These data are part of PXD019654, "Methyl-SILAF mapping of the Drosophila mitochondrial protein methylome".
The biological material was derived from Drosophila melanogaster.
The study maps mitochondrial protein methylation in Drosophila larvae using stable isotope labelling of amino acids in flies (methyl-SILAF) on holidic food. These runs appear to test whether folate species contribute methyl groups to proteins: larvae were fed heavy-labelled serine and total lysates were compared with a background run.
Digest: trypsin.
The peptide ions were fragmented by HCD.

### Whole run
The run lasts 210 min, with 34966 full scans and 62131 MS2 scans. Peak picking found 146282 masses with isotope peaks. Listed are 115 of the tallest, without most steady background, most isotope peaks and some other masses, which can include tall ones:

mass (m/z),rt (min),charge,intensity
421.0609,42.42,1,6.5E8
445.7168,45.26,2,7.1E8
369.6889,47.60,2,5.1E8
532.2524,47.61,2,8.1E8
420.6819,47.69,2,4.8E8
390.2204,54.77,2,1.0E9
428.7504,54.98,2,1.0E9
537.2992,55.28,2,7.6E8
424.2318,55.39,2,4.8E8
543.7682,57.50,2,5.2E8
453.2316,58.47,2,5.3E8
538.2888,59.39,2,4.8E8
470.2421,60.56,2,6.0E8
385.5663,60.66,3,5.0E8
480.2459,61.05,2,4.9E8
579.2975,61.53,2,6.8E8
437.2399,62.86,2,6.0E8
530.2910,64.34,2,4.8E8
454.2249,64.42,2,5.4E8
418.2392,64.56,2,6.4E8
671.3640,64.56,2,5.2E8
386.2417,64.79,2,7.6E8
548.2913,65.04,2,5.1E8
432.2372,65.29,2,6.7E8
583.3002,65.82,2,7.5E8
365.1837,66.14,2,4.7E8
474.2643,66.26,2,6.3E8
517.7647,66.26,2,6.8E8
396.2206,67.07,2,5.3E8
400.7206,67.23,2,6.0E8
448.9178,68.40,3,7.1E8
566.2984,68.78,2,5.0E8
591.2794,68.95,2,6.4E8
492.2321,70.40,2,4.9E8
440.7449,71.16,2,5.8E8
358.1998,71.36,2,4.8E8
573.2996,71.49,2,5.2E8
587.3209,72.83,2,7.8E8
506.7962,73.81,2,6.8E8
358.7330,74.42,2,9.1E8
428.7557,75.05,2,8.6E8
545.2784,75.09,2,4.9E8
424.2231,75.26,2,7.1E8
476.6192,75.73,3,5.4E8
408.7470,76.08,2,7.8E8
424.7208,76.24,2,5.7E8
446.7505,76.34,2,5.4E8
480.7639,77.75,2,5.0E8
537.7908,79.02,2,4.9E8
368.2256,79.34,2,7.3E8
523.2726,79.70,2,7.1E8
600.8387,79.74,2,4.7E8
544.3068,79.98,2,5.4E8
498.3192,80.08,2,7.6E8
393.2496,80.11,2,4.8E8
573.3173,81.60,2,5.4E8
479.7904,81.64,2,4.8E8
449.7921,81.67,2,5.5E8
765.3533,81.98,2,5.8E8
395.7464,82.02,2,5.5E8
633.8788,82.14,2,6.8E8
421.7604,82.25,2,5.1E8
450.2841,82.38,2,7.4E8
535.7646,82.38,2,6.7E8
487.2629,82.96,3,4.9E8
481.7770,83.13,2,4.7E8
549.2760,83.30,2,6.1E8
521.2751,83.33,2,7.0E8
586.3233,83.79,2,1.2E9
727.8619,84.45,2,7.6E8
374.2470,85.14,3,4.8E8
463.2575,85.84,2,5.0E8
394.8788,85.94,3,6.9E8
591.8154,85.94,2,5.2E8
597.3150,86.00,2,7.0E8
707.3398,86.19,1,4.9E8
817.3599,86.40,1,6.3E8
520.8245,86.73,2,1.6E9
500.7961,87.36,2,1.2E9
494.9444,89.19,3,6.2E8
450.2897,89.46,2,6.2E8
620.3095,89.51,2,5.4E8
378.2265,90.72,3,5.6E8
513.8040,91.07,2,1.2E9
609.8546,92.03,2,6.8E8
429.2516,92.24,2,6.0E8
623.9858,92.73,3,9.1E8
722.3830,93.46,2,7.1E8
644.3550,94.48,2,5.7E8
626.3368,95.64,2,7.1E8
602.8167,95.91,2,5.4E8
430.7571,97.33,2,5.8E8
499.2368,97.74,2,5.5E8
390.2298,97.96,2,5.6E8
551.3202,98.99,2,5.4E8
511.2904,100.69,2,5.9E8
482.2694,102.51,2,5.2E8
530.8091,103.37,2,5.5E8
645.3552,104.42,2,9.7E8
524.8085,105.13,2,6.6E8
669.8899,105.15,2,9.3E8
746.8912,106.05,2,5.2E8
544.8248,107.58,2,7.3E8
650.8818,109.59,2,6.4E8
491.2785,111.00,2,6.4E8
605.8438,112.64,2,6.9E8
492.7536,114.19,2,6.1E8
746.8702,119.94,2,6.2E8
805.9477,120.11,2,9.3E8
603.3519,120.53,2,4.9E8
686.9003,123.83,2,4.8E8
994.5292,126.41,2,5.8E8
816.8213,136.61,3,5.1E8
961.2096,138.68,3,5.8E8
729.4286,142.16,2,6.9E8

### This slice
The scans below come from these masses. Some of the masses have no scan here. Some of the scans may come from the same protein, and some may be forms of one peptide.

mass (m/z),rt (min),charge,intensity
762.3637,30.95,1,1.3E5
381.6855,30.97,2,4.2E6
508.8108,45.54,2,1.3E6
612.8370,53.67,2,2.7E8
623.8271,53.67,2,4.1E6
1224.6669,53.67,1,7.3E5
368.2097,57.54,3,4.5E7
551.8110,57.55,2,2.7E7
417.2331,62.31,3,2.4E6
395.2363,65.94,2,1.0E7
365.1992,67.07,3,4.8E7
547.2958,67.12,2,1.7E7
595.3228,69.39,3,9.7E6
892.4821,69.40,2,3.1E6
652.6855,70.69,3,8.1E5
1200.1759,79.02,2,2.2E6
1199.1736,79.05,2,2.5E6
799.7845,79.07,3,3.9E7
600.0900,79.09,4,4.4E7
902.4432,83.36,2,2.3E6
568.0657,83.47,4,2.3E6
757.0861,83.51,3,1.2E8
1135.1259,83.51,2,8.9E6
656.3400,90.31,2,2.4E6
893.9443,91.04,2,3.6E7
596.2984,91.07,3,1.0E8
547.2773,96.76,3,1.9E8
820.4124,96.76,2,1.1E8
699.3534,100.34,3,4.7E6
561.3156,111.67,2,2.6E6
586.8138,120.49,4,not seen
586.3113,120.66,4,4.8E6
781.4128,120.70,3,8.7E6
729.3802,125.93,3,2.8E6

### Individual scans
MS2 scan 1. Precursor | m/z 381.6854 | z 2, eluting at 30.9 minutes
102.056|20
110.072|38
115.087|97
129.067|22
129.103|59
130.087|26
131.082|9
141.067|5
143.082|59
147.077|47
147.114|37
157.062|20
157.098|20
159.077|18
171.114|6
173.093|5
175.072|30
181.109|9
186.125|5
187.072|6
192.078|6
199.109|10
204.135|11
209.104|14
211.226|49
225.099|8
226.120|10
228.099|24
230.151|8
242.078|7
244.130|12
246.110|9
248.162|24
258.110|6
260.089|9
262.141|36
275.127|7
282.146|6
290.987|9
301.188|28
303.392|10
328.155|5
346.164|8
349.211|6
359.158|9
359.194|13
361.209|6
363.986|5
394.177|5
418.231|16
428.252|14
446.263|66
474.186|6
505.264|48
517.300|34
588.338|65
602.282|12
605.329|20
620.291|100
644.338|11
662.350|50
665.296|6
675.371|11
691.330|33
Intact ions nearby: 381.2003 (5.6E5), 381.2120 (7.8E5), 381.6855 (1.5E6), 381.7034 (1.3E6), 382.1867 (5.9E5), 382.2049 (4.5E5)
Ion assignments:
115.087: a2
129.103: y1-H2O
130.087: y1-NH3
143.082: b2
147.114: y1
242.078: internal DSG-H2O
244.130: y2-H2O
258.110: b3
260.089: internal DSG
262.141: y2
359.158: internal DSGV
361.209: y3
418.231: y4
505.264: y5
602.282: y6-H2O
620.291: y6
691.330: y7
ID: AADSGVDK, 99%
Protein: RutC family protein UK114 (UK114, Q9V3W0)

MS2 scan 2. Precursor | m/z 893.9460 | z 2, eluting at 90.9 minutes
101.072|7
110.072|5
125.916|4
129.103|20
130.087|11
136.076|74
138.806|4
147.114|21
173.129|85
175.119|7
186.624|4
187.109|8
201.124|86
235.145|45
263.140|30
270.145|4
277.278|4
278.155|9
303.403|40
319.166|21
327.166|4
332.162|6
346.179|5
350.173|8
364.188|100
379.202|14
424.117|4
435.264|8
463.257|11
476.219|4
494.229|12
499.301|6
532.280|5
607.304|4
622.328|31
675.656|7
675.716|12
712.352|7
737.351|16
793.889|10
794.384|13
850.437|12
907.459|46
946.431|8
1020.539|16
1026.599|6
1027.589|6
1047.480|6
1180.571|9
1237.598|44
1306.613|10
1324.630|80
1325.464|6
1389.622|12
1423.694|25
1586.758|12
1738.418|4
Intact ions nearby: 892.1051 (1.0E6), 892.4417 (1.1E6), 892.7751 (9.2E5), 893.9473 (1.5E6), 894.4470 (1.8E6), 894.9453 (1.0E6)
Ion assignments:
129.103: y1-H2O
130.087: y1-NH3
136.076: immonium Y
147.114: y1
173.129: a2
187.109: internal VS
201.124: b2
235.145: internal VY-CO
263.140: internal VY
278.155: y2
332.162: internal YVS-H2O
346.179: b3-H2O
350.173: internal YVS
364.188: b3
379.202: y3
435.264: a4
463.257: b4
476.219: y4-H2O
494.229: y4
532.280: b5-H2O
622.328: y5
712.352: y13²⁺
737.351: y6
793.889: y14²⁺
794.384: y14²⁺+i
850.437: y7
907.459: y8
1020.539: y9
1180.571: y10
1237.598: y11
1306.613: y12-H2O
1324.630: y12
1423.694: y13
1586.758: y14
ID: TVYVSGC[+57.0215]LGLDKDTMK, 99%
Protein: RutC family protein UK114 (UK114, Q9V3W0)

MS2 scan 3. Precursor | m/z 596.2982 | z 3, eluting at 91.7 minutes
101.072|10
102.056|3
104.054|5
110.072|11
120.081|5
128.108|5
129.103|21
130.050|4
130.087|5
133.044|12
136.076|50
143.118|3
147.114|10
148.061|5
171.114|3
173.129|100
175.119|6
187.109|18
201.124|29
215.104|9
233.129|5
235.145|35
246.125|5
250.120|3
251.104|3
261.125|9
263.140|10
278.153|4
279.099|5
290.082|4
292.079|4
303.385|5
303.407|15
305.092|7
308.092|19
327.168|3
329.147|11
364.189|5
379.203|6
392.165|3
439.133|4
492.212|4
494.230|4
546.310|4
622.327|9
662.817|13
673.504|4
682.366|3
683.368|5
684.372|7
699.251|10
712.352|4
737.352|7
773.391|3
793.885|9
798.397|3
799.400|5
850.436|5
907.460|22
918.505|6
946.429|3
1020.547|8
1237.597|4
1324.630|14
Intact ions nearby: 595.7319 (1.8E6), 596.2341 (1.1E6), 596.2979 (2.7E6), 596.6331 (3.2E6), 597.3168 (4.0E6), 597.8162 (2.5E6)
The same neutral mass as scan 2, at another charge. The peaks in common include scan 2's y6, y7, y8, y9, y11, y12, y13²⁺ and y14²⁺.
Ion assignments:
104.054: immonium M
129.103: y1-H2O
130.087: y1-NH3
133.044: immonium C(cam)
136.076: immonium Y
143.118: internal LG-CO
147.114: y1
171.114: internal LG
173.129: a2
187.109: internal VS
201.124: b2
235.145: internal VY-CO
261.125: y2-NH3
263.140: internal VY
278.153: y2
305.092: internal SGC[+57.0215]
364.189: b3
379.203: y3
494.230: y4
622.327: y5
662.817: y12²⁺
712.352: y13²⁺
737.352: y6
793.885: y14²⁺
850.436: y7
907.460: y8
1020.547: y9
1237.597: y11
1324.630: y12
ID: TVYVSGC[+57.0215]LGLDKDTMK, 99%
Protein: RutC family protein UK114 (UK114, Q9V3W0)

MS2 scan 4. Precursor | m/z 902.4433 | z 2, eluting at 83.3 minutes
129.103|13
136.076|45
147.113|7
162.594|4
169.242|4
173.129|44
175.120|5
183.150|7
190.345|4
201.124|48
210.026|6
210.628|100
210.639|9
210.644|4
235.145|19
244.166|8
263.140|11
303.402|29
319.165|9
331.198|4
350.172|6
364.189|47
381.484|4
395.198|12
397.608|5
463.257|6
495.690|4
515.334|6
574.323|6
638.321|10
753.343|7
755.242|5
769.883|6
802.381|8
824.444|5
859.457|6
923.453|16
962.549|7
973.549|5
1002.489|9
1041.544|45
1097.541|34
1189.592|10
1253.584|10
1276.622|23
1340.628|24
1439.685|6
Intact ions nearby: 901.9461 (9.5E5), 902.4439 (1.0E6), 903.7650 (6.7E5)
Ion assignments:
129.103: y1-H2O
136.076: immonium Y
147.113: y1
173.129: a2
201.124: b2
235.145: internal VY-CO
263.140: internal VY
331.198: y3-CH4SO
350.172: internal YVS
364.189: b3
395.198: y3
463.257: b4
574.323: y5-CH4SO
638.321: y5
753.343: y6
859.457: y8-CH4SO
923.453: y8
1189.592: y11-CH4SO
1253.584: y11
1276.622: b12-NH3
1340.628: y12
1439.685: y13
ID: TVYVSGC[+57.0215]LGLDKDTM[+15.9949]K isolated at M+1, 99%
Protein: RutC family protein UK114 (UK114, Q9V3W0)

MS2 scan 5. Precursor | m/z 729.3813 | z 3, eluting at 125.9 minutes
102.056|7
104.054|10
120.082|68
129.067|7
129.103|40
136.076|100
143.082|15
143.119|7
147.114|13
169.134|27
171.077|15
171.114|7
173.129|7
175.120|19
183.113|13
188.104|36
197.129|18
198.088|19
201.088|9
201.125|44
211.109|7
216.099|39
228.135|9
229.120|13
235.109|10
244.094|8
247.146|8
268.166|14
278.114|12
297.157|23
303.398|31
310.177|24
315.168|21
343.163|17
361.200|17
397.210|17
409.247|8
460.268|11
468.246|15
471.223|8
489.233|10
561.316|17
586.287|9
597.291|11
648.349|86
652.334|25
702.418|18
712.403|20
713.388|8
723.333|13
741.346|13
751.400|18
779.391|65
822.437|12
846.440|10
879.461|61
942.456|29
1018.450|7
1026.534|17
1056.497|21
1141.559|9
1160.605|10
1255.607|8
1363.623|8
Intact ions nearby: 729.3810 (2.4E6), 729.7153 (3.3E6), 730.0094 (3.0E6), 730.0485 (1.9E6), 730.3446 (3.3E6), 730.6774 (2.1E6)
Ion assignments:
102.056: immonium E
120.082: immonium F
129.103: y1-H2O
136.076: immonium Y
147.114: y1
188.104: a2
198.088: b2-H2O
216.099: b2
228.135: internal GAV
297.157: b3-H2O
310.177: y2
315.168: b3
343.163: internal DLN
409.247: y3
652.334: y5
751.400: y6
822.437: y7
879.461: y8
1026.534: y9
1141.559: y10
1160.605: b10
1255.607: y11
ID: NTVFLKDLNDFGAVNEVYK, 99%
Protein: RutC family protein UK114 (UK114, Q9V3W0)

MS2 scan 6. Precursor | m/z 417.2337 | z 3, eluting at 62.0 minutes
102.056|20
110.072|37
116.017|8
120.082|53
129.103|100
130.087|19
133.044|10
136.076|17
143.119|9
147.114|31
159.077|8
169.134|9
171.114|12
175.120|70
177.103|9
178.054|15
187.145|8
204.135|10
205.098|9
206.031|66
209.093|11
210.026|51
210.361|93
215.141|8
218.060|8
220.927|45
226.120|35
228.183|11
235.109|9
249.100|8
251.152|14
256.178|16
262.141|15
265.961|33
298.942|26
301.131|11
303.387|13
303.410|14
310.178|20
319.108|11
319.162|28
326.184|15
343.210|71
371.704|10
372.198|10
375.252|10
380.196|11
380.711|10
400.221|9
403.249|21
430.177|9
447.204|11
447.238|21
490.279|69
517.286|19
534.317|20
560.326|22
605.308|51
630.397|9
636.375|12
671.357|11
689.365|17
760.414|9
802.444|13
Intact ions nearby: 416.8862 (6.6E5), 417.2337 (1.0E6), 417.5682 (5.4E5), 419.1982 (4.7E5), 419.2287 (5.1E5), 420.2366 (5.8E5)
Ion assignments:
120.082: immonium F
175.120: y1
228.183: a2
256.178: b2
326.184: y3-NH3
343.210: y3
371.704: b6-H2O²⁺
372.198: b6-NH3²⁺
375.252: a3
380.711: b6²⁺
403.249: b3
490.279: y4
517.286: b4
605.308: y5
760.414: b6
ID: RVFNKDFPAR, 99%
Protein: RutC family protein UK114 (UK114, Q9V3W0)

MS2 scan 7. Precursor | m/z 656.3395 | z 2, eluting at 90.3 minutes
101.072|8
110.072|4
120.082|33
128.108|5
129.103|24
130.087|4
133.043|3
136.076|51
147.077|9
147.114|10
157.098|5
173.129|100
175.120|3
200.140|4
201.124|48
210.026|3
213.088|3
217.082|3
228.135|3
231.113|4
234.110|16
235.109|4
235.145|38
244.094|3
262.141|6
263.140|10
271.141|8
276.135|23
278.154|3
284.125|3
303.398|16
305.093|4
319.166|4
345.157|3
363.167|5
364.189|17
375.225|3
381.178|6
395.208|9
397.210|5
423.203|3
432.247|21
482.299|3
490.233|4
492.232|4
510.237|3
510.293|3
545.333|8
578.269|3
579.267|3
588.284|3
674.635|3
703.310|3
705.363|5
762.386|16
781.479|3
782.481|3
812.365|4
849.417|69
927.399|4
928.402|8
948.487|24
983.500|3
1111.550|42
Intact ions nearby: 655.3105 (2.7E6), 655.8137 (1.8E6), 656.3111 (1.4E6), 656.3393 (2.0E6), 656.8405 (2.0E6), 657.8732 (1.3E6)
Relative to scan 3, this peptide measures about 475.21 Da lighter. Shared peaks include that scan's b2, b3 and y1. Moved by the same mass: that scan's y6 to 262.141 (y2 here), y7 to 375.225 (y3 here), y8 to 432.247 (y4 here), y9 to 545.333 (y5 here), y11 to 762.386 (y7 here).
Ion assignments:
129.103: y1-H2O
130.087: y1-NH3
133.043: immonium C(cam)
136.076: immonium Y
147.114: y1
173.129: a2
201.124: b2
235.145: internal VY-CO
262.141: y2
263.140: internal VY
305.093: internal SGC[+57.0215]
364.189: b3
375.225: y3
432.247: y4
545.333: y5
705.363: y6
762.386: y7
849.417: y8
948.487: y9
1111.550: y10
ID: TVYVSGC[+57.0215]LGLDK, 99%
Protein: RutC family protein UK114 (UK114, Q9V3W0)

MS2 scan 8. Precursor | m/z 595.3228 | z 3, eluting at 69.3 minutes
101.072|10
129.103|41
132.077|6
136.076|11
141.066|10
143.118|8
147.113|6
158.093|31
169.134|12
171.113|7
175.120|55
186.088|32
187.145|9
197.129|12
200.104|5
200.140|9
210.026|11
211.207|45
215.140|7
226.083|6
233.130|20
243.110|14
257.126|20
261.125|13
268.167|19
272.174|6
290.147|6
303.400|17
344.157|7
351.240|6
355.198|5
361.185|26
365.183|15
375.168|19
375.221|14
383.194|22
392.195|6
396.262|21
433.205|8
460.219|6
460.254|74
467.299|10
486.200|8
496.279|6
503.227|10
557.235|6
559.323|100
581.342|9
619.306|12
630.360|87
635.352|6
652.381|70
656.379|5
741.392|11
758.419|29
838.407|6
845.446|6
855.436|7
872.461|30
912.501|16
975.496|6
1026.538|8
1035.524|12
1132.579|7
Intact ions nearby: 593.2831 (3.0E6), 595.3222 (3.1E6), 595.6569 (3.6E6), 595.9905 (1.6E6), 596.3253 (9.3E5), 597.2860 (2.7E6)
Ion assignments:
101.072: immonium Q
136.076: immonium Y
143.118: internal VA-CO
158.093: a2
169.134: internal PV-CO
171.113: internal VA
175.120: y1
186.088: b2
197.129: internal PV
200.104: internal QA
200.140: internal AK
233.130: b5-NH3²⁺
243.110: internal NQ
257.126: b3
261.125: internal PY
268.167: internal PVA
290.147: y2
344.157: y3-NH3
361.185: y3
375.168: internal PYN
375.221: b8²⁺
396.262: internal AKPV
460.254: y4
503.227: internal PYNQ
559.323: y5
581.342: b6
630.360: y6
635.352: b7-NH3
652.381: b7
741.392: y7-NH3
758.419: y7
855.436: y8-NH3
872.461: y8
912.501: b9
1026.538: b10
1035.524: y9
1132.579: y10
ID: NAAKPVAPYNQAVVADR, 99%
Protein: RutC family protein UK114 (UK114, Q9V3W0)

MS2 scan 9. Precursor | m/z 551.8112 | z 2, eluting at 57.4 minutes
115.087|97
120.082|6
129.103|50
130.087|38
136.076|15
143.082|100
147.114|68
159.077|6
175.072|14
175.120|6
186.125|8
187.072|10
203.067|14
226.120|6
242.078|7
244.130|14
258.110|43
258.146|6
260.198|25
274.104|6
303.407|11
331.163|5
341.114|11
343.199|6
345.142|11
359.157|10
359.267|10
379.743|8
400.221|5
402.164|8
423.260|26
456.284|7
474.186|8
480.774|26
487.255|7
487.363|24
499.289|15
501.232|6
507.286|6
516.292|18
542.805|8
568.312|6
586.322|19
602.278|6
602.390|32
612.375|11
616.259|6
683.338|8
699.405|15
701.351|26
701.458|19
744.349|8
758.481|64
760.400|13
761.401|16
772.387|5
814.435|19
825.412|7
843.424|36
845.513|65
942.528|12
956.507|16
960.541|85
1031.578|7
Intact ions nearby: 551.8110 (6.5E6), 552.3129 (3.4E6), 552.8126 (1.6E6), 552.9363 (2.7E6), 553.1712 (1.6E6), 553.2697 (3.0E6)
Against scan 1, this peptide measures about 340.25 Da heavier. Recurring here: that scan's b2, b3 and y1. Shifted by that mass: scan 1's y2 to 602.390 (y5 here), y3 to 701.458 (y6 here), y4 to 758.481 (y7 here), y5 to 845.513 (y8 here), y6 to 960.541 (y9 here).
Ion assignments:
115.087: a2
129.103: y1-H2O
130.087: y1-NH3
143.082: b2
147.114: y1
159.077: internal AD-CO
175.072: internal DS-CO
187.072: internal AD
203.067: internal DS
244.130: internal DK
258.110: b3
260.198: y2
274.104: internal ADS
343.199: internal VDK
345.142: b4
359.157: internal DSGV
359.267: y3
379.743: y7²⁺
400.221: internal GVDK
402.164: b5
423.260: y8²⁺
456.284: internal DKVI
480.774: y9²⁺
487.363: y4
501.232: b6
507.286: y10-H2O²⁺
516.292: y10²⁺
542.805: precursor-H2O²⁺
602.390: y5
616.259: b7
701.458: y6
744.349: b8
758.481: y7
825.412: b9-H2O
843.424: b9
845.513: y8
942.528: y9-H2O
956.507: b10
960.541: y9
1031.578: y10
ID: AADSGVDKVIK, 99%
Protein: RutC family protein UK114 (UK114, Q9V3W0)

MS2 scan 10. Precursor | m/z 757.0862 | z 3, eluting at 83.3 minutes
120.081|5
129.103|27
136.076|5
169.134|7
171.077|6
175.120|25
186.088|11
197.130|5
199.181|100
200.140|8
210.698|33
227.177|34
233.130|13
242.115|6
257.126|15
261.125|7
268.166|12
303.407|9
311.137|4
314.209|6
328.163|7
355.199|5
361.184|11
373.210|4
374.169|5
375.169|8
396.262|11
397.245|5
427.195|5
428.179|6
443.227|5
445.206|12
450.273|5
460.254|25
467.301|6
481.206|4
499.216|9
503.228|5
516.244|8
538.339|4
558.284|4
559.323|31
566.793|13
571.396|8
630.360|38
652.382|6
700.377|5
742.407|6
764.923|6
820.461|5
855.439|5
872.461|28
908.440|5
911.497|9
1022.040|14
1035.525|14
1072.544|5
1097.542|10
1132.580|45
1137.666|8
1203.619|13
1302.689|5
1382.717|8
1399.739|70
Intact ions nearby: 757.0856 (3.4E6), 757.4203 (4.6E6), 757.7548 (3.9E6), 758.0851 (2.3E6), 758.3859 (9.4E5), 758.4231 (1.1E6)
Against scan 8, this peptide measures about 485.29 Da heavier. The peaks in common include that scan's y1, y3, y4, y5, y6, y8, y9 and y10. Moved by the same mass: scan 8's b3 to 742.407 (b8 here), b7 to 1137.666 (b12 here).
Ion assignments:
136.076: immonium Y
169.134: internal PV-CO
175.120: y1
186.088: internal AN
197.130: internal PV
199.181: a2
200.140: internal AK
227.177: b2
233.130: internal PY-CO
257.126: internal ANA
261.125: internal PY
268.166: internal PVA
314.209: b3
328.163: internal ANAA
361.184: y3
373.210: internal ISTA
374.169: internal STAN
375.169: internal PYN
396.262: internal AKPV
397.245: b4-H2O
443.227: y4-NH3
460.254: y4
503.228: internal PYNQ
558.284: y10-NH3²⁺
559.323: y5
566.793: y10²⁺
630.360: y6
700.377: y13²⁺
742.407: b8
855.439: y8-NH3
872.461: y8
1022.040: y20²⁺
1035.525: y9
1132.580: y10
1137.666: b12
1203.619: y11
1302.689: y12
1382.717: y13-NH3
1399.739: y13
ID: LISTANAAKPVAPYNQAVVADR, 99%
Protein: RutC family protein UK114 (UK114, Q9V3W0)

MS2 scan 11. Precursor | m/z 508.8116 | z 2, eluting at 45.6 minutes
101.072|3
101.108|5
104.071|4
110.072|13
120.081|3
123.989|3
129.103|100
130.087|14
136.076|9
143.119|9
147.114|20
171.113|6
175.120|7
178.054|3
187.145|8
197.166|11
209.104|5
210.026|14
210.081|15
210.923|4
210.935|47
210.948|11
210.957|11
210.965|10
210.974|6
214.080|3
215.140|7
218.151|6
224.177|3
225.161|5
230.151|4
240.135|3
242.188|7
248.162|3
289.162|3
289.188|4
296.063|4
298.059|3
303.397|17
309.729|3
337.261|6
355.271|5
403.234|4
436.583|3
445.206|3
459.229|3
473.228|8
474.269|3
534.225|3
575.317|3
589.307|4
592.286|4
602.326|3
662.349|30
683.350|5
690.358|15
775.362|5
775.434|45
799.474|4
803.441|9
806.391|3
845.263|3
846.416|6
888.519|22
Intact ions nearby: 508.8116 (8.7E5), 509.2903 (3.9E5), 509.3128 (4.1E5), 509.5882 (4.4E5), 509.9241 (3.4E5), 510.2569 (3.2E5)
Ion assignments:
101.108: a1
129.103: y1-H2O
130.087: y1-NH3
147.114: y1
218.151: y2
224.177: b2-H2O
225.161: b2-NH3
242.188: b2
289.188: y3
337.261: b3-H2O
355.271: b3
403.234: y4
474.269: y5
575.317: y6
662.349: y7
775.434: y8
799.474: b8
888.519: y9
ID: KLISTANAAK, 99%
Protein: RutC family protein UK114 (UK114, Q9V3W0)

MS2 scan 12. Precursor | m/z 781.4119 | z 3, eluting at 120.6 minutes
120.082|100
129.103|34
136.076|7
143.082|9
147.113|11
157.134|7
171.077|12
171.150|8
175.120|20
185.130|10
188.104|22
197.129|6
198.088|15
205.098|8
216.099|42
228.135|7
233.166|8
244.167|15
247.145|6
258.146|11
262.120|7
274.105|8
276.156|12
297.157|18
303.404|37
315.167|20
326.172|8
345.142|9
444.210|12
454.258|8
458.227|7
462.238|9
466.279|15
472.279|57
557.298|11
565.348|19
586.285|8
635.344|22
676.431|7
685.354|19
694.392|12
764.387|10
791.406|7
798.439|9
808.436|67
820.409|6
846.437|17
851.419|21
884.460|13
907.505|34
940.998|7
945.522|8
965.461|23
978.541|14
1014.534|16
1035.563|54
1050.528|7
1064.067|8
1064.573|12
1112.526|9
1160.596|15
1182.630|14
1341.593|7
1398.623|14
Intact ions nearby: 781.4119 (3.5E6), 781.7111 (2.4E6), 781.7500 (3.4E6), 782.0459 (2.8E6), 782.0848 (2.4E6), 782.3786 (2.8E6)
Compared with scan 5, this peptide measures about 156.09 Da heavier. The peaks in common include that scan's b2, b3 and b10. Shifted by that mass: scan 5's y2 to 466.279 (y3 here), y3 to 565.348 (y4 here), y5 to 808.436 (y6 here), y6 to 907.505 (y7 here), y7 to 978.541 (y8 here).
Ion assignments:
120.082: immonium F
136.076: immonium Y
175.120: y1
188.104: a2
198.088: b2-H2O
205.098: internal FG
216.099: b2
228.135: internal LN
247.145: internal VF
297.157: b3-H2O
315.167: b3
454.258: y7²⁺
462.238: b4
466.279: y3
565.348: y4
694.392: y5
791.406: y6-NH3
808.436: y6
820.409: y14²⁺
884.460: y15²⁺
907.505: y7
940.998: y16²⁺
978.541: y8
1014.534: y17²⁺
1035.563: y9
1064.067: y18²⁺
1064.573: y18²⁺+i
1160.596: b10
1182.630: y10
ID: NTVFLKDLNDFGAVNEVYKR, 99%
Protein: RutC family protein UK114 (UK114, Q9V3W0)

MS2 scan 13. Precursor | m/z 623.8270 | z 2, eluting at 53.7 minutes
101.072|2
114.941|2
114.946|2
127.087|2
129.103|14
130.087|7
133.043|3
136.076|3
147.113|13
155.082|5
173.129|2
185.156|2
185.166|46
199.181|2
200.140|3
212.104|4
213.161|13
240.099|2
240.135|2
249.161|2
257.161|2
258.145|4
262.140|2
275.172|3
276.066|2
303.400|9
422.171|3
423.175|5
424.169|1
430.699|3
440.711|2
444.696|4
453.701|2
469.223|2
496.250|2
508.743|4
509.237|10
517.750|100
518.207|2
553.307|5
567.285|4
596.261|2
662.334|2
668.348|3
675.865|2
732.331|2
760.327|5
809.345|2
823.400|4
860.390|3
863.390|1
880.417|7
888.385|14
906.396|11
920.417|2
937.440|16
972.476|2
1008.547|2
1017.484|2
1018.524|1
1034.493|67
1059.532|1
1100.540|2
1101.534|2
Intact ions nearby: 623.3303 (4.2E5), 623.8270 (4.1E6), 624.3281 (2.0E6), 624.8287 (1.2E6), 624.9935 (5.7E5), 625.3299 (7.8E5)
Ion assignments:
101.072: immonium Q
127.087: internal PG-CO
129.103: y1-H2O
130.087: y1-NH3
147.113: y1
155.082: internal PG
185.166: a2
212.104: internal PGG
213.161: b2
257.161: y2-H2O
258.145: y2-NH3
275.172: y2
440.711: y8²⁺
469.223: y9²⁺
508.743: y10-H2O²⁺
509.237: y10-NH3²⁺
517.750: y10²⁺
567.285: y11²⁺
823.400: y7
863.390: y8-NH3
880.417: y8
920.417: y9-NH3
937.440: y9
972.476: b10
1034.493: y10
1100.540: b11
1101.534: b11+i
ID: LVPGGPTEQAQK with a sodium ion in place of a proton (+21.982 Da) (unlocalised), 90%
Protein: RutC family protein UK114 (UK114, Q9V3W0)

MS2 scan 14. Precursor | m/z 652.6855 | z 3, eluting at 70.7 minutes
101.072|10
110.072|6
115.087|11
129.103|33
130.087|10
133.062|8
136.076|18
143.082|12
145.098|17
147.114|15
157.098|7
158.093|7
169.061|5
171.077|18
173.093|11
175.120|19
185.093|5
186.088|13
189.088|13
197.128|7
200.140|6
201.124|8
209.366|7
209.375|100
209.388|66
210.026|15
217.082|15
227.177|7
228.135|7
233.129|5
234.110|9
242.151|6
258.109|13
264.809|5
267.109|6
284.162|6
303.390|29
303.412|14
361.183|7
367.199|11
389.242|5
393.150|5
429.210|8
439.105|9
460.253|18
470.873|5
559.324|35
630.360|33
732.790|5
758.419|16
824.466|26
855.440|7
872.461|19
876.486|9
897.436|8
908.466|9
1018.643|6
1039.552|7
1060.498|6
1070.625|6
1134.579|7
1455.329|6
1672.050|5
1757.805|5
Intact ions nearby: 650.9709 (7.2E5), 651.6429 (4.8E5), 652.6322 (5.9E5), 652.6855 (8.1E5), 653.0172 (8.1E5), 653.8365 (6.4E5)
Relative to scan 8, the neutral mass is about 172.09 Da heavier. Shared peaks include scan 8's y1, y3, y4, y5, y6, y7 and y8. Shifted by that mass: that scan's b3 to 429.210 (b5 here), b7 to 824.466 (b9 here).
Ion assignments:
101.072: immonium Q
136.076: immonium Y
145.098: a2
158.093: y1-NH3
173.093: b2
175.120: y1
361.183: y3
429.210: b5
460.253: y4
559.324: y5
630.360: y6
758.419: y7
824.466: b9
855.440: y8-NH3
872.461: y8
ID: TANAAKPVAPYNQAVVADR, 99%
Protein: RutC family protein UK114 (UK114, Q9V3W0)

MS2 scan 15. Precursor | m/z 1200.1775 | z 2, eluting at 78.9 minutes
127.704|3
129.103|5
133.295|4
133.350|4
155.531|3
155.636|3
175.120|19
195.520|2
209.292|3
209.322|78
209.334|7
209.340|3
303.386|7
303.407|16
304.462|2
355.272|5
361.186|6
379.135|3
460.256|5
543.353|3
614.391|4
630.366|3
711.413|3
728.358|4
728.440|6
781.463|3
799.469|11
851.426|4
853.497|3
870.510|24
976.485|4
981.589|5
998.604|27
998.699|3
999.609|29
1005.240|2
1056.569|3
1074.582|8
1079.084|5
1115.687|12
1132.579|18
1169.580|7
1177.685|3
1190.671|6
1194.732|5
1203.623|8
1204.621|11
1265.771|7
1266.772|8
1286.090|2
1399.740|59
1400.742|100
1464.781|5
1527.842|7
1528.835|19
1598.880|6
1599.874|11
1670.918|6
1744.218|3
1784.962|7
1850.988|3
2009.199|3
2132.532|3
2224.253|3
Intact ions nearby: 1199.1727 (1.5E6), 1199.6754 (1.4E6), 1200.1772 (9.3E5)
Ion assignments:
175.120: y1
355.272: b3
361.186: y3
460.256: y4
543.353: b5
614.391: b6
630.366: y6
711.413: b7-NH3
728.440: b7
781.463: b8-H2O
799.469: b8
853.497: b9-NH3
870.510: b9
981.589: b10-NH3
998.604: b10
999.609: b10+i
1132.579: y10
1190.671: precursor-NH3²⁺
1194.732: b12
1203.623: y11
1204.621: y11+i
1265.771: b13
1266.772: b13+i
1399.740: y13
1400.742: y13+i
1527.842: y14
1528.835: y14+i
1598.880: y15
1599.874: y15+i
ID: KLISTANAAKPVAPYNQAVVADR isolated at M+2, 99%
Protein: RutC family protein UK114 (UK114, Q9V3W0)

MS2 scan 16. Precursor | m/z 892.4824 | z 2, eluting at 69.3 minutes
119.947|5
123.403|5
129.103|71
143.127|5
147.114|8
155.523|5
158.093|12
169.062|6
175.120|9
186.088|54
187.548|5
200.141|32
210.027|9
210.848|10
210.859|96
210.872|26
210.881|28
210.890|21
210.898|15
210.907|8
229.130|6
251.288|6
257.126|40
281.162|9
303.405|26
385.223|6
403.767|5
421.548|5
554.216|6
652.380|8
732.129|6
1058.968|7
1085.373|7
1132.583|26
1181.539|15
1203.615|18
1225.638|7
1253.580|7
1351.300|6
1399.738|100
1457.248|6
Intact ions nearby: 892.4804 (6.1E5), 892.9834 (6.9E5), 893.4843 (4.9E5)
Same neutral mass as scan 8, in a different charge state and at about the same time. Recurring here: scan 8's b2, b3, b7, y1 and y10.
Ion assignments:
158.093: a2
169.062: b2-NH3
175.120: y1
186.088: b2
229.130: a3
257.126: b3
385.223: b4
652.380: b7
1132.583: y10
1203.615: y11
1225.638: b12
1399.738: y13
ID: NAAKPVAPYNQAVVADR, 90%
Protein: RutC family protein UK114 (UK114, Q9V3W0)

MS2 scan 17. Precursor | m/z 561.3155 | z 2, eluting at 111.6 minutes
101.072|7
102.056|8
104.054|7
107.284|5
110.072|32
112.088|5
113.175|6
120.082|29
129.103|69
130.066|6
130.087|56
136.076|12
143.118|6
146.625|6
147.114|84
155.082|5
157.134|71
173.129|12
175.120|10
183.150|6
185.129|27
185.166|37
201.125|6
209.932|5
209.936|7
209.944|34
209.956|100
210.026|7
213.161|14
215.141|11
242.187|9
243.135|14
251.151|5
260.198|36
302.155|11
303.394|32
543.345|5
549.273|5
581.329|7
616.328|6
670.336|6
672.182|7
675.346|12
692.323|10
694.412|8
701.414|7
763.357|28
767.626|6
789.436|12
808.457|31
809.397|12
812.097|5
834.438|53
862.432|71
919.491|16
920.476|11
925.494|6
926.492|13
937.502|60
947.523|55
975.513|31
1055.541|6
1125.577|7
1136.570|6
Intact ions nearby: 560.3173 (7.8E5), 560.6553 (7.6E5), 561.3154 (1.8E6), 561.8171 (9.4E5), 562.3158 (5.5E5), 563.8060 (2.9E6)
Ion assignments:
102.056: immonium E
129.103: y1-H2O
130.087: y1-NH3
147.114: y1
157.134: a2
185.129: b2
185.166: internal VL-CO
213.161: internal VL
215.141: internal LE-CO
242.187: y2-H2O
243.135: internal LE
260.198: y2
581.329: y5
692.323: b6
694.412: y6
763.357: b7
808.457: y7
834.438: a8
862.432: b8
919.491: y8-H2O
920.476: y8-NH3
937.502: y8
947.523: a9
975.513: b9
ID: ALENLEAVLK with a sodium ion in place of a proton (+21.982 Da); the site is not settled, 90%
Protein: RutC family protein UK114 (UK114, Q9V3W0)

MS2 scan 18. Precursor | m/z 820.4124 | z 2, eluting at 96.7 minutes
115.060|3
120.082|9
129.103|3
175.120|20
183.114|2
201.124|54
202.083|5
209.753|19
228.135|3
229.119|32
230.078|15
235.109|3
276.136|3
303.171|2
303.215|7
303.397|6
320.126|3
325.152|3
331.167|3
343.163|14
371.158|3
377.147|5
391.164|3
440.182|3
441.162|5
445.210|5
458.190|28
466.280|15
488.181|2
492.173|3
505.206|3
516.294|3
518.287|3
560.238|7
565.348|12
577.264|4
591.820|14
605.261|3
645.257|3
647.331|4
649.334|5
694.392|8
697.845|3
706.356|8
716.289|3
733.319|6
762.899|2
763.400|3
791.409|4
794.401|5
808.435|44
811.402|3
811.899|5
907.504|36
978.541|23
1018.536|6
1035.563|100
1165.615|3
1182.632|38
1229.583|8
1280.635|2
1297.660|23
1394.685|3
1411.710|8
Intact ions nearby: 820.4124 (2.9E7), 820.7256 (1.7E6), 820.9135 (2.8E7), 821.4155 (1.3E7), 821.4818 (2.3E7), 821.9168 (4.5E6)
Compared with scan 12, the neutral mass is about 702.40 Da lighter. Shared peaks include that scan's y3, y4, y5, y6, y7, y8, y9 and y10. Moved by the same mass: that scan's b10 to 458.190 (b4 here).
Ion assignments:
120.082: immonium F
175.120: y1
201.124: a2
202.083: internal ND-CO
228.135: internal LN
229.119: b2
230.078: internal ND
276.136: internal FGA
303.215: y2
320.126: internal DFG
325.152: b3-H2O
343.163: b3
377.147: internal NDF
391.164: internal DFGA
440.182: b4-H2O
441.162: b4-NH3
458.190: b4
466.280: y3
518.287: y9²⁺
565.348: y4
577.264: a5
591.820: y10²⁺
605.261: b5
645.257: b6-NH3
649.334: y11²⁺
694.392: y5
697.845: y12-NH3²⁺
706.356: y12²⁺
716.289: b7-NH3
733.319: b7
762.899: y13²⁺
763.400: y13²⁺+i
791.409: y6-NH3
808.435: y6
811.402: precursor-H2O²⁺
811.899: precursor-NH3²⁺
907.504: y7
978.541: y8
1018.536: y9-NH3
1035.563: y9
1165.615: y10-NH3
1182.632: y10
1280.635: y11-NH3
1297.660: y11
1394.685: y12-NH3
1411.710: y12
ID: DLNDFGAVNEVYKR, 99%
Protein: RutC family protein UK114 (UK114, Q9V3W0)

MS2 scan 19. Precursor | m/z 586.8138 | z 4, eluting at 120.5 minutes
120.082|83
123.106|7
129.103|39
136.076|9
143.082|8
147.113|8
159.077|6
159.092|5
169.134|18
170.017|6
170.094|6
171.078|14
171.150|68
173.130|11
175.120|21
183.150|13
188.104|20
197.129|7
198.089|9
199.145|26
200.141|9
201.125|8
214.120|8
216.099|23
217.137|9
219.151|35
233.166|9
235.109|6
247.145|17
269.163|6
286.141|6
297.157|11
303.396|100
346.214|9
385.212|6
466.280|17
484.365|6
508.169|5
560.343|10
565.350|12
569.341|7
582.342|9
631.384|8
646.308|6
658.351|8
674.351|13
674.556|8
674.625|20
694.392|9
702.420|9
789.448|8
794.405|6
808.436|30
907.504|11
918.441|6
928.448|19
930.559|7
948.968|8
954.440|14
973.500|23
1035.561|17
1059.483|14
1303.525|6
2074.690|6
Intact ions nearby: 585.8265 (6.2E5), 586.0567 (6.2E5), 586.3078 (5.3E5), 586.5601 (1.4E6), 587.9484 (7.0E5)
Ion assignments:
120.082: immonium F
136.076: immonium Y
175.120: y1
188.104: a2
198.089: b2-H2O
216.099: b2
297.157: b3-H2O
466.280: y3
565.350: y4
694.392: y5
808.436: y6
907.504: y7
1035.561: y9
ID: NTVFLKDLNDFGAVNEVYKR isolated at M+2, 90%
Protein: RutC family protein UK114 (UK114, Q9V3W0)

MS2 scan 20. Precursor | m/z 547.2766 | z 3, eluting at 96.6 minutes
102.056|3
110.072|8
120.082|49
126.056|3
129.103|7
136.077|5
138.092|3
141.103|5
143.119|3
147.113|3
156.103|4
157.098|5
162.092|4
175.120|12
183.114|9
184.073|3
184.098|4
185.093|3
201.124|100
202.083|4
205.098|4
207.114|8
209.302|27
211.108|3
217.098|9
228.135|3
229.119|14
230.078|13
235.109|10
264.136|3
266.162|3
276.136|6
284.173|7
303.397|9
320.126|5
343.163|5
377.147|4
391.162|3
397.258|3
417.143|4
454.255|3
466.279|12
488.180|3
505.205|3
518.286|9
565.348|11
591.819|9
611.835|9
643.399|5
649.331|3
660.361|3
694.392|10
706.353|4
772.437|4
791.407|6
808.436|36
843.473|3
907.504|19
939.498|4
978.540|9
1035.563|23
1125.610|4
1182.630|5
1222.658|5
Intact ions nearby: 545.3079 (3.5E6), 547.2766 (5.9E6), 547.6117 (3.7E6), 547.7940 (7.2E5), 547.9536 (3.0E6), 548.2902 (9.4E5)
The same neutral mass as scan 18, in a different charge state and at about the same time. Recurring here: that scan's y7, y8, y9, y9²⁺, y10, y10²⁺, y11²⁺ and y12²⁺.
Ion assignments:
102.056: immonium E
120.082: immonium F
136.077: immonium Y
175.120: y1
201.124: a2
202.083: internal ND-CO
205.098: internal FG
211.108: b2-H2O
228.135: internal LN
229.119: b2
230.078: internal ND
276.136: internal FGA
320.126: internal DFG
343.163: b3
377.147: internal NDF
391.162: internal DFGA
454.255: y7²⁺
466.279: y3
518.286: y9²⁺
565.348: y4
591.819: y10²⁺
649.331: y11²⁺
694.392: y5
706.353: y12²⁺
791.407: y6-NH3
808.436: y6
907.504: y7
978.540: y8
1035.563: y9
1182.630: y10
ID: DLNDFGAVNEVYKR, 99%
Protein: RutC family protein UK114 (UK114, Q9V3W0)
Probably co-isolated: FSSPPPNAAEFVIHK, 3+, precursor 547.62. Ions: y1 147.113, b2 235.109, y2 284.173, y3 397.258, y5 643.399, y6 772.437, y7 843.473, y10 1125.610, y11 1222.658

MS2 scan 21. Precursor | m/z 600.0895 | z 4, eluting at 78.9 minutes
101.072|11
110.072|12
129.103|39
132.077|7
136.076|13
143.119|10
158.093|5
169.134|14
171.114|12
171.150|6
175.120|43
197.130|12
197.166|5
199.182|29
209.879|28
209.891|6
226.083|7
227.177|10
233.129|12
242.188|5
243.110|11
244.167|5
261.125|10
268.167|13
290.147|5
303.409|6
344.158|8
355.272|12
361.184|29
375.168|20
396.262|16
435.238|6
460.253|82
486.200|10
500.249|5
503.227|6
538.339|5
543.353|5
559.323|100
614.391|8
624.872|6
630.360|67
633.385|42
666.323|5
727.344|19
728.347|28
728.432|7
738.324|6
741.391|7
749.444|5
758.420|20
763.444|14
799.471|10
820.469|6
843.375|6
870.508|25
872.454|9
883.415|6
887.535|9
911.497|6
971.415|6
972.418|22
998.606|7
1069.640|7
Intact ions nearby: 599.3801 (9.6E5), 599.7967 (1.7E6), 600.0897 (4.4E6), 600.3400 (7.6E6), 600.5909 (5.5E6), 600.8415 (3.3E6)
Compared with scan 10, this peptide measures about 128.09 Da heavier. Recurring here: that scan's y1, y3, y4, y5 and y6. Moved by the same mass: that scan's b2 to 355.272 (b3 here), b8 to 870.508 (b9 here).
Ion assignments:
101.072: immonium Q
136.076: immonium Y
143.119: internal VA-CO
158.093: y1-NH3
169.134: b3-H2O²⁺
171.114: internal VA
175.120: y1
197.130: internal PV
199.182: internal LI-CO
227.177: internal LI
233.129: internal PY-CO
242.188: b2
243.110: internal NQ
261.125: internal PY
268.167: internal PVA
290.147: y2
344.158: y3-NH3
355.272: b3
361.184: y3
375.168: internal PYN
396.262: internal AKPV
460.253: y4
503.227: internal PYNQ
543.353: b5
559.323: y5
614.391: b6
624.872: b13-NH3²⁺
630.360: y6
633.385: b13²⁺
728.432: b7
741.391: y7-NH3
758.420: y7
763.444: b15²⁺
799.471: b8
820.469: b16²⁺
870.508: b9
911.497: b18-NH3²⁺
998.606: b10
ID: KLISTANAAKPVAPYNQAVVADR, 99%
Protein: RutC family protein UK114 (UK114, Q9V3W0)

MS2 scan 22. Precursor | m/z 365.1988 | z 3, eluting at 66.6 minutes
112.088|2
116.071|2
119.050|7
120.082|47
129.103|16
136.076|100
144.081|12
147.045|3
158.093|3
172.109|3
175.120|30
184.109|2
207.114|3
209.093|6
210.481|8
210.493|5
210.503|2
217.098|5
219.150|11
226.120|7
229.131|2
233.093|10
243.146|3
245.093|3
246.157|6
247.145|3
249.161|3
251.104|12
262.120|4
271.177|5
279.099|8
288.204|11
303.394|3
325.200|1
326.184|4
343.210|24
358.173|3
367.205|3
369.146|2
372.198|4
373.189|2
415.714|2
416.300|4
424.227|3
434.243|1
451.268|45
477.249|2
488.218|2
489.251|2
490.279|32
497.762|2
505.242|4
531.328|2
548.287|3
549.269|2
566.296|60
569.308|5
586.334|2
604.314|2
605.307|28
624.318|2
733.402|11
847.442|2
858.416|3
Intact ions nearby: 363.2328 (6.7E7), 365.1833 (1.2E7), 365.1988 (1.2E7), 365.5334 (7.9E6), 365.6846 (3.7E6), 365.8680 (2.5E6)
Relative to scan 6, the neutral mass is about 156.10 Da lighter. Shared peaks include that scan's y1, y3, y4 and y5. Shifted by that mass: that scan's b3 to 247.145 (b2 here), b6 to 604.314 (b5 here).
Ion assignments:
112.088: immonium R-NH3
120.082: immonium F
158.093: y1-NH3
172.109: y3²⁺
175.120: y1
219.150: a2
246.157: y2
247.145: b2
325.200: y3-H2O
326.184: y3-NH3
343.210: y3
358.173: internal NKD
367.205: y6²⁺
415.714: b7-H2O²⁺
424.227: y7²⁺
489.251: y8-NH3²⁺
490.279: y4
497.762: y8²⁺
505.242: internal FNKD
604.314: b5
605.307: y5
733.402: y6
847.442: y7
ID: VFNKDFPAR, 99%
Protein: RutC family protein UK114 (UK114, Q9V3W0)

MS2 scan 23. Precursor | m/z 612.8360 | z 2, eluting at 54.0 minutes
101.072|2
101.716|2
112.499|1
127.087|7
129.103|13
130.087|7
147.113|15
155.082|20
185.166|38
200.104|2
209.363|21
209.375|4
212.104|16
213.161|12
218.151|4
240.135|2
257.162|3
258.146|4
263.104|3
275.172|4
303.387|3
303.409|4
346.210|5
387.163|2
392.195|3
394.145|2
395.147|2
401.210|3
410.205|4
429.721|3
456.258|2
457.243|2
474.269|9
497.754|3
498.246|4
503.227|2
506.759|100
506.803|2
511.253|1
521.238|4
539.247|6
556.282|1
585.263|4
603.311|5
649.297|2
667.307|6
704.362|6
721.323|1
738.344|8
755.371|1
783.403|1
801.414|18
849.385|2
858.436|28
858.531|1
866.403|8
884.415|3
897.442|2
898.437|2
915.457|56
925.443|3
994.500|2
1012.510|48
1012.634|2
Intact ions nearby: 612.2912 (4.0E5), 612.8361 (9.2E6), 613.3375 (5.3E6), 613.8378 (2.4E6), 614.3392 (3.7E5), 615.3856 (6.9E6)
Relative to scan 13, the neutral mass is about 21.98 Da lighter. Recurring here: that scan's b2, y1 and y2. Moved by the same mass, divided by the ion's charge: that scan's y7 to 801.414, y8 to 858.436, y8²⁺ to 429.721, y9 to 915.457, y10 to 1012.510.
Ion assignments:
101.072: immonium Q
127.087: internal PG-CO
129.103: y1-H2O
130.087: y1-NH3
147.113: y1
155.082: internal PG
185.166: a2
200.104: internal QA
212.104: internal PGG
213.161: b2
257.162: y2-H2O
258.146: y2-NH3
275.172: y2
346.210: y3
401.210: y7²⁺
410.205: internal PGGPT
429.721: y8²⁺
456.258: y4-H2O
457.243: y4-NH3
474.269: y4
497.754: y10-H2O²⁺
498.246: y10-NH3²⁺
506.759: y10²⁺
539.247: internal PGGPTE
603.311: y5
704.362: y6
783.403: y7-H2O
801.414: y7
858.436: y8
897.442: y9-H2O
898.437: y9-NH3
915.457: y9
994.500: y10-H2O
1012.510: y10
ID: LVPGGPTEQAQK, 99%
Protein: RutC family protein UK114 (UK114, Q9V3W0)

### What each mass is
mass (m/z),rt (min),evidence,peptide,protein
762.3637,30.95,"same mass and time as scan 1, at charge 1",AADSGVDK,UK114
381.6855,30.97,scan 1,AADSGVDK,UK114
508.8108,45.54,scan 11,KLISTANAAK,UK114
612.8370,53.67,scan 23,LVPGGPTEQAQK,UK114
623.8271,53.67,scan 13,"LVPGGPTEQAQK plus a sodium ion in place of a proton (+21.982 Da), site not determined",UK114
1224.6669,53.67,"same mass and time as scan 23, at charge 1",LVPGGPTEQAQK,UK114
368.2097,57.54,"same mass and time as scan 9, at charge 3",AADSGVDKVIK,UK114
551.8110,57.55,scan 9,AADSGVDKVIK,UK114
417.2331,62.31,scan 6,RVFNKDFPAR,UK114
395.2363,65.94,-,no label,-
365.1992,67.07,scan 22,VFNKDFPAR,UK114
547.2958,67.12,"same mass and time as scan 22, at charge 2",VFNKDFPAR,UK114
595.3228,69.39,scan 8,NAAKPVAPYNQAVVADR,UK114
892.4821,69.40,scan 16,NAAKPVAPYNQAVVADR,UK114
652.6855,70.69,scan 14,TANAAKPVAPYNQAVVADR,UK114
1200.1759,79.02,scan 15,KLISTANAAKPVAPYNQAVVADR isolated at M+2,UK114
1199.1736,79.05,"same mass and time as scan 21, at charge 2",KLISTANAAKPVAPYNQAVVADR,UK114
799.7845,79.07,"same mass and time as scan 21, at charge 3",KLISTANAAKPVAPYNQAVVADR,UK114
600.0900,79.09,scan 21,KLISTANAAKPVAPYNQAVVADR,UK114
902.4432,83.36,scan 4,TVYVSGC[+57.0215]LGLDKDTM[+15.9949]K isolated at M+1,UK114
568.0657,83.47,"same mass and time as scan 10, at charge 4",LISTANAAKPVAPYNQAVVADR,UK114
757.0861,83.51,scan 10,LISTANAAKPVAPYNQAVVADR,UK114
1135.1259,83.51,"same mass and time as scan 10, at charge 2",LISTANAAKPVAPYNQAVVADR,UK114
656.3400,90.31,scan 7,TVYVSGC[+57.0215]LGLDK,UK114
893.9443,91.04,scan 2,TVYVSGC[+57.0215]LGLDKDTMK,UK114
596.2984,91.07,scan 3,TVYVSGC[+57.0215]LGLDKDTMK,UK114
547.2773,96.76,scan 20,DLNDFGAVNEVYKR,UK114
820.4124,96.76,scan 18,DLNDFGAVNEVYKR,UK114
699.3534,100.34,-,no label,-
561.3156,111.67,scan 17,ALENLEAVLK with a sodium ion in place of a proton (+21.982 Da) (unlocalised),UK114
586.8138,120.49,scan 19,NTVFLKDLNDFGAVNEVYKR isolated at M+2,UK114
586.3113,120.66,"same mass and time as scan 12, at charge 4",NTVFLKDLNDFGAVNEVYKR,UK114
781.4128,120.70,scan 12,NTVFLKDLNDFGAVNEVYKR,UK114
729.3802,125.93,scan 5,NTVFLKDLNDFGAVNEVYK,UK114

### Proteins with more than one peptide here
- Scans 1, 2, 3, 4, 5, 6, 7, 8, 9, 10, 11, 12, 13, 14, 15, 16, 17, 18, 19, 20, 21, 22 and 23: 16 peptides of RutC family protein UK114 (UK114, Q9V3W0). These scans cover residues 7-107 of its 138 residues.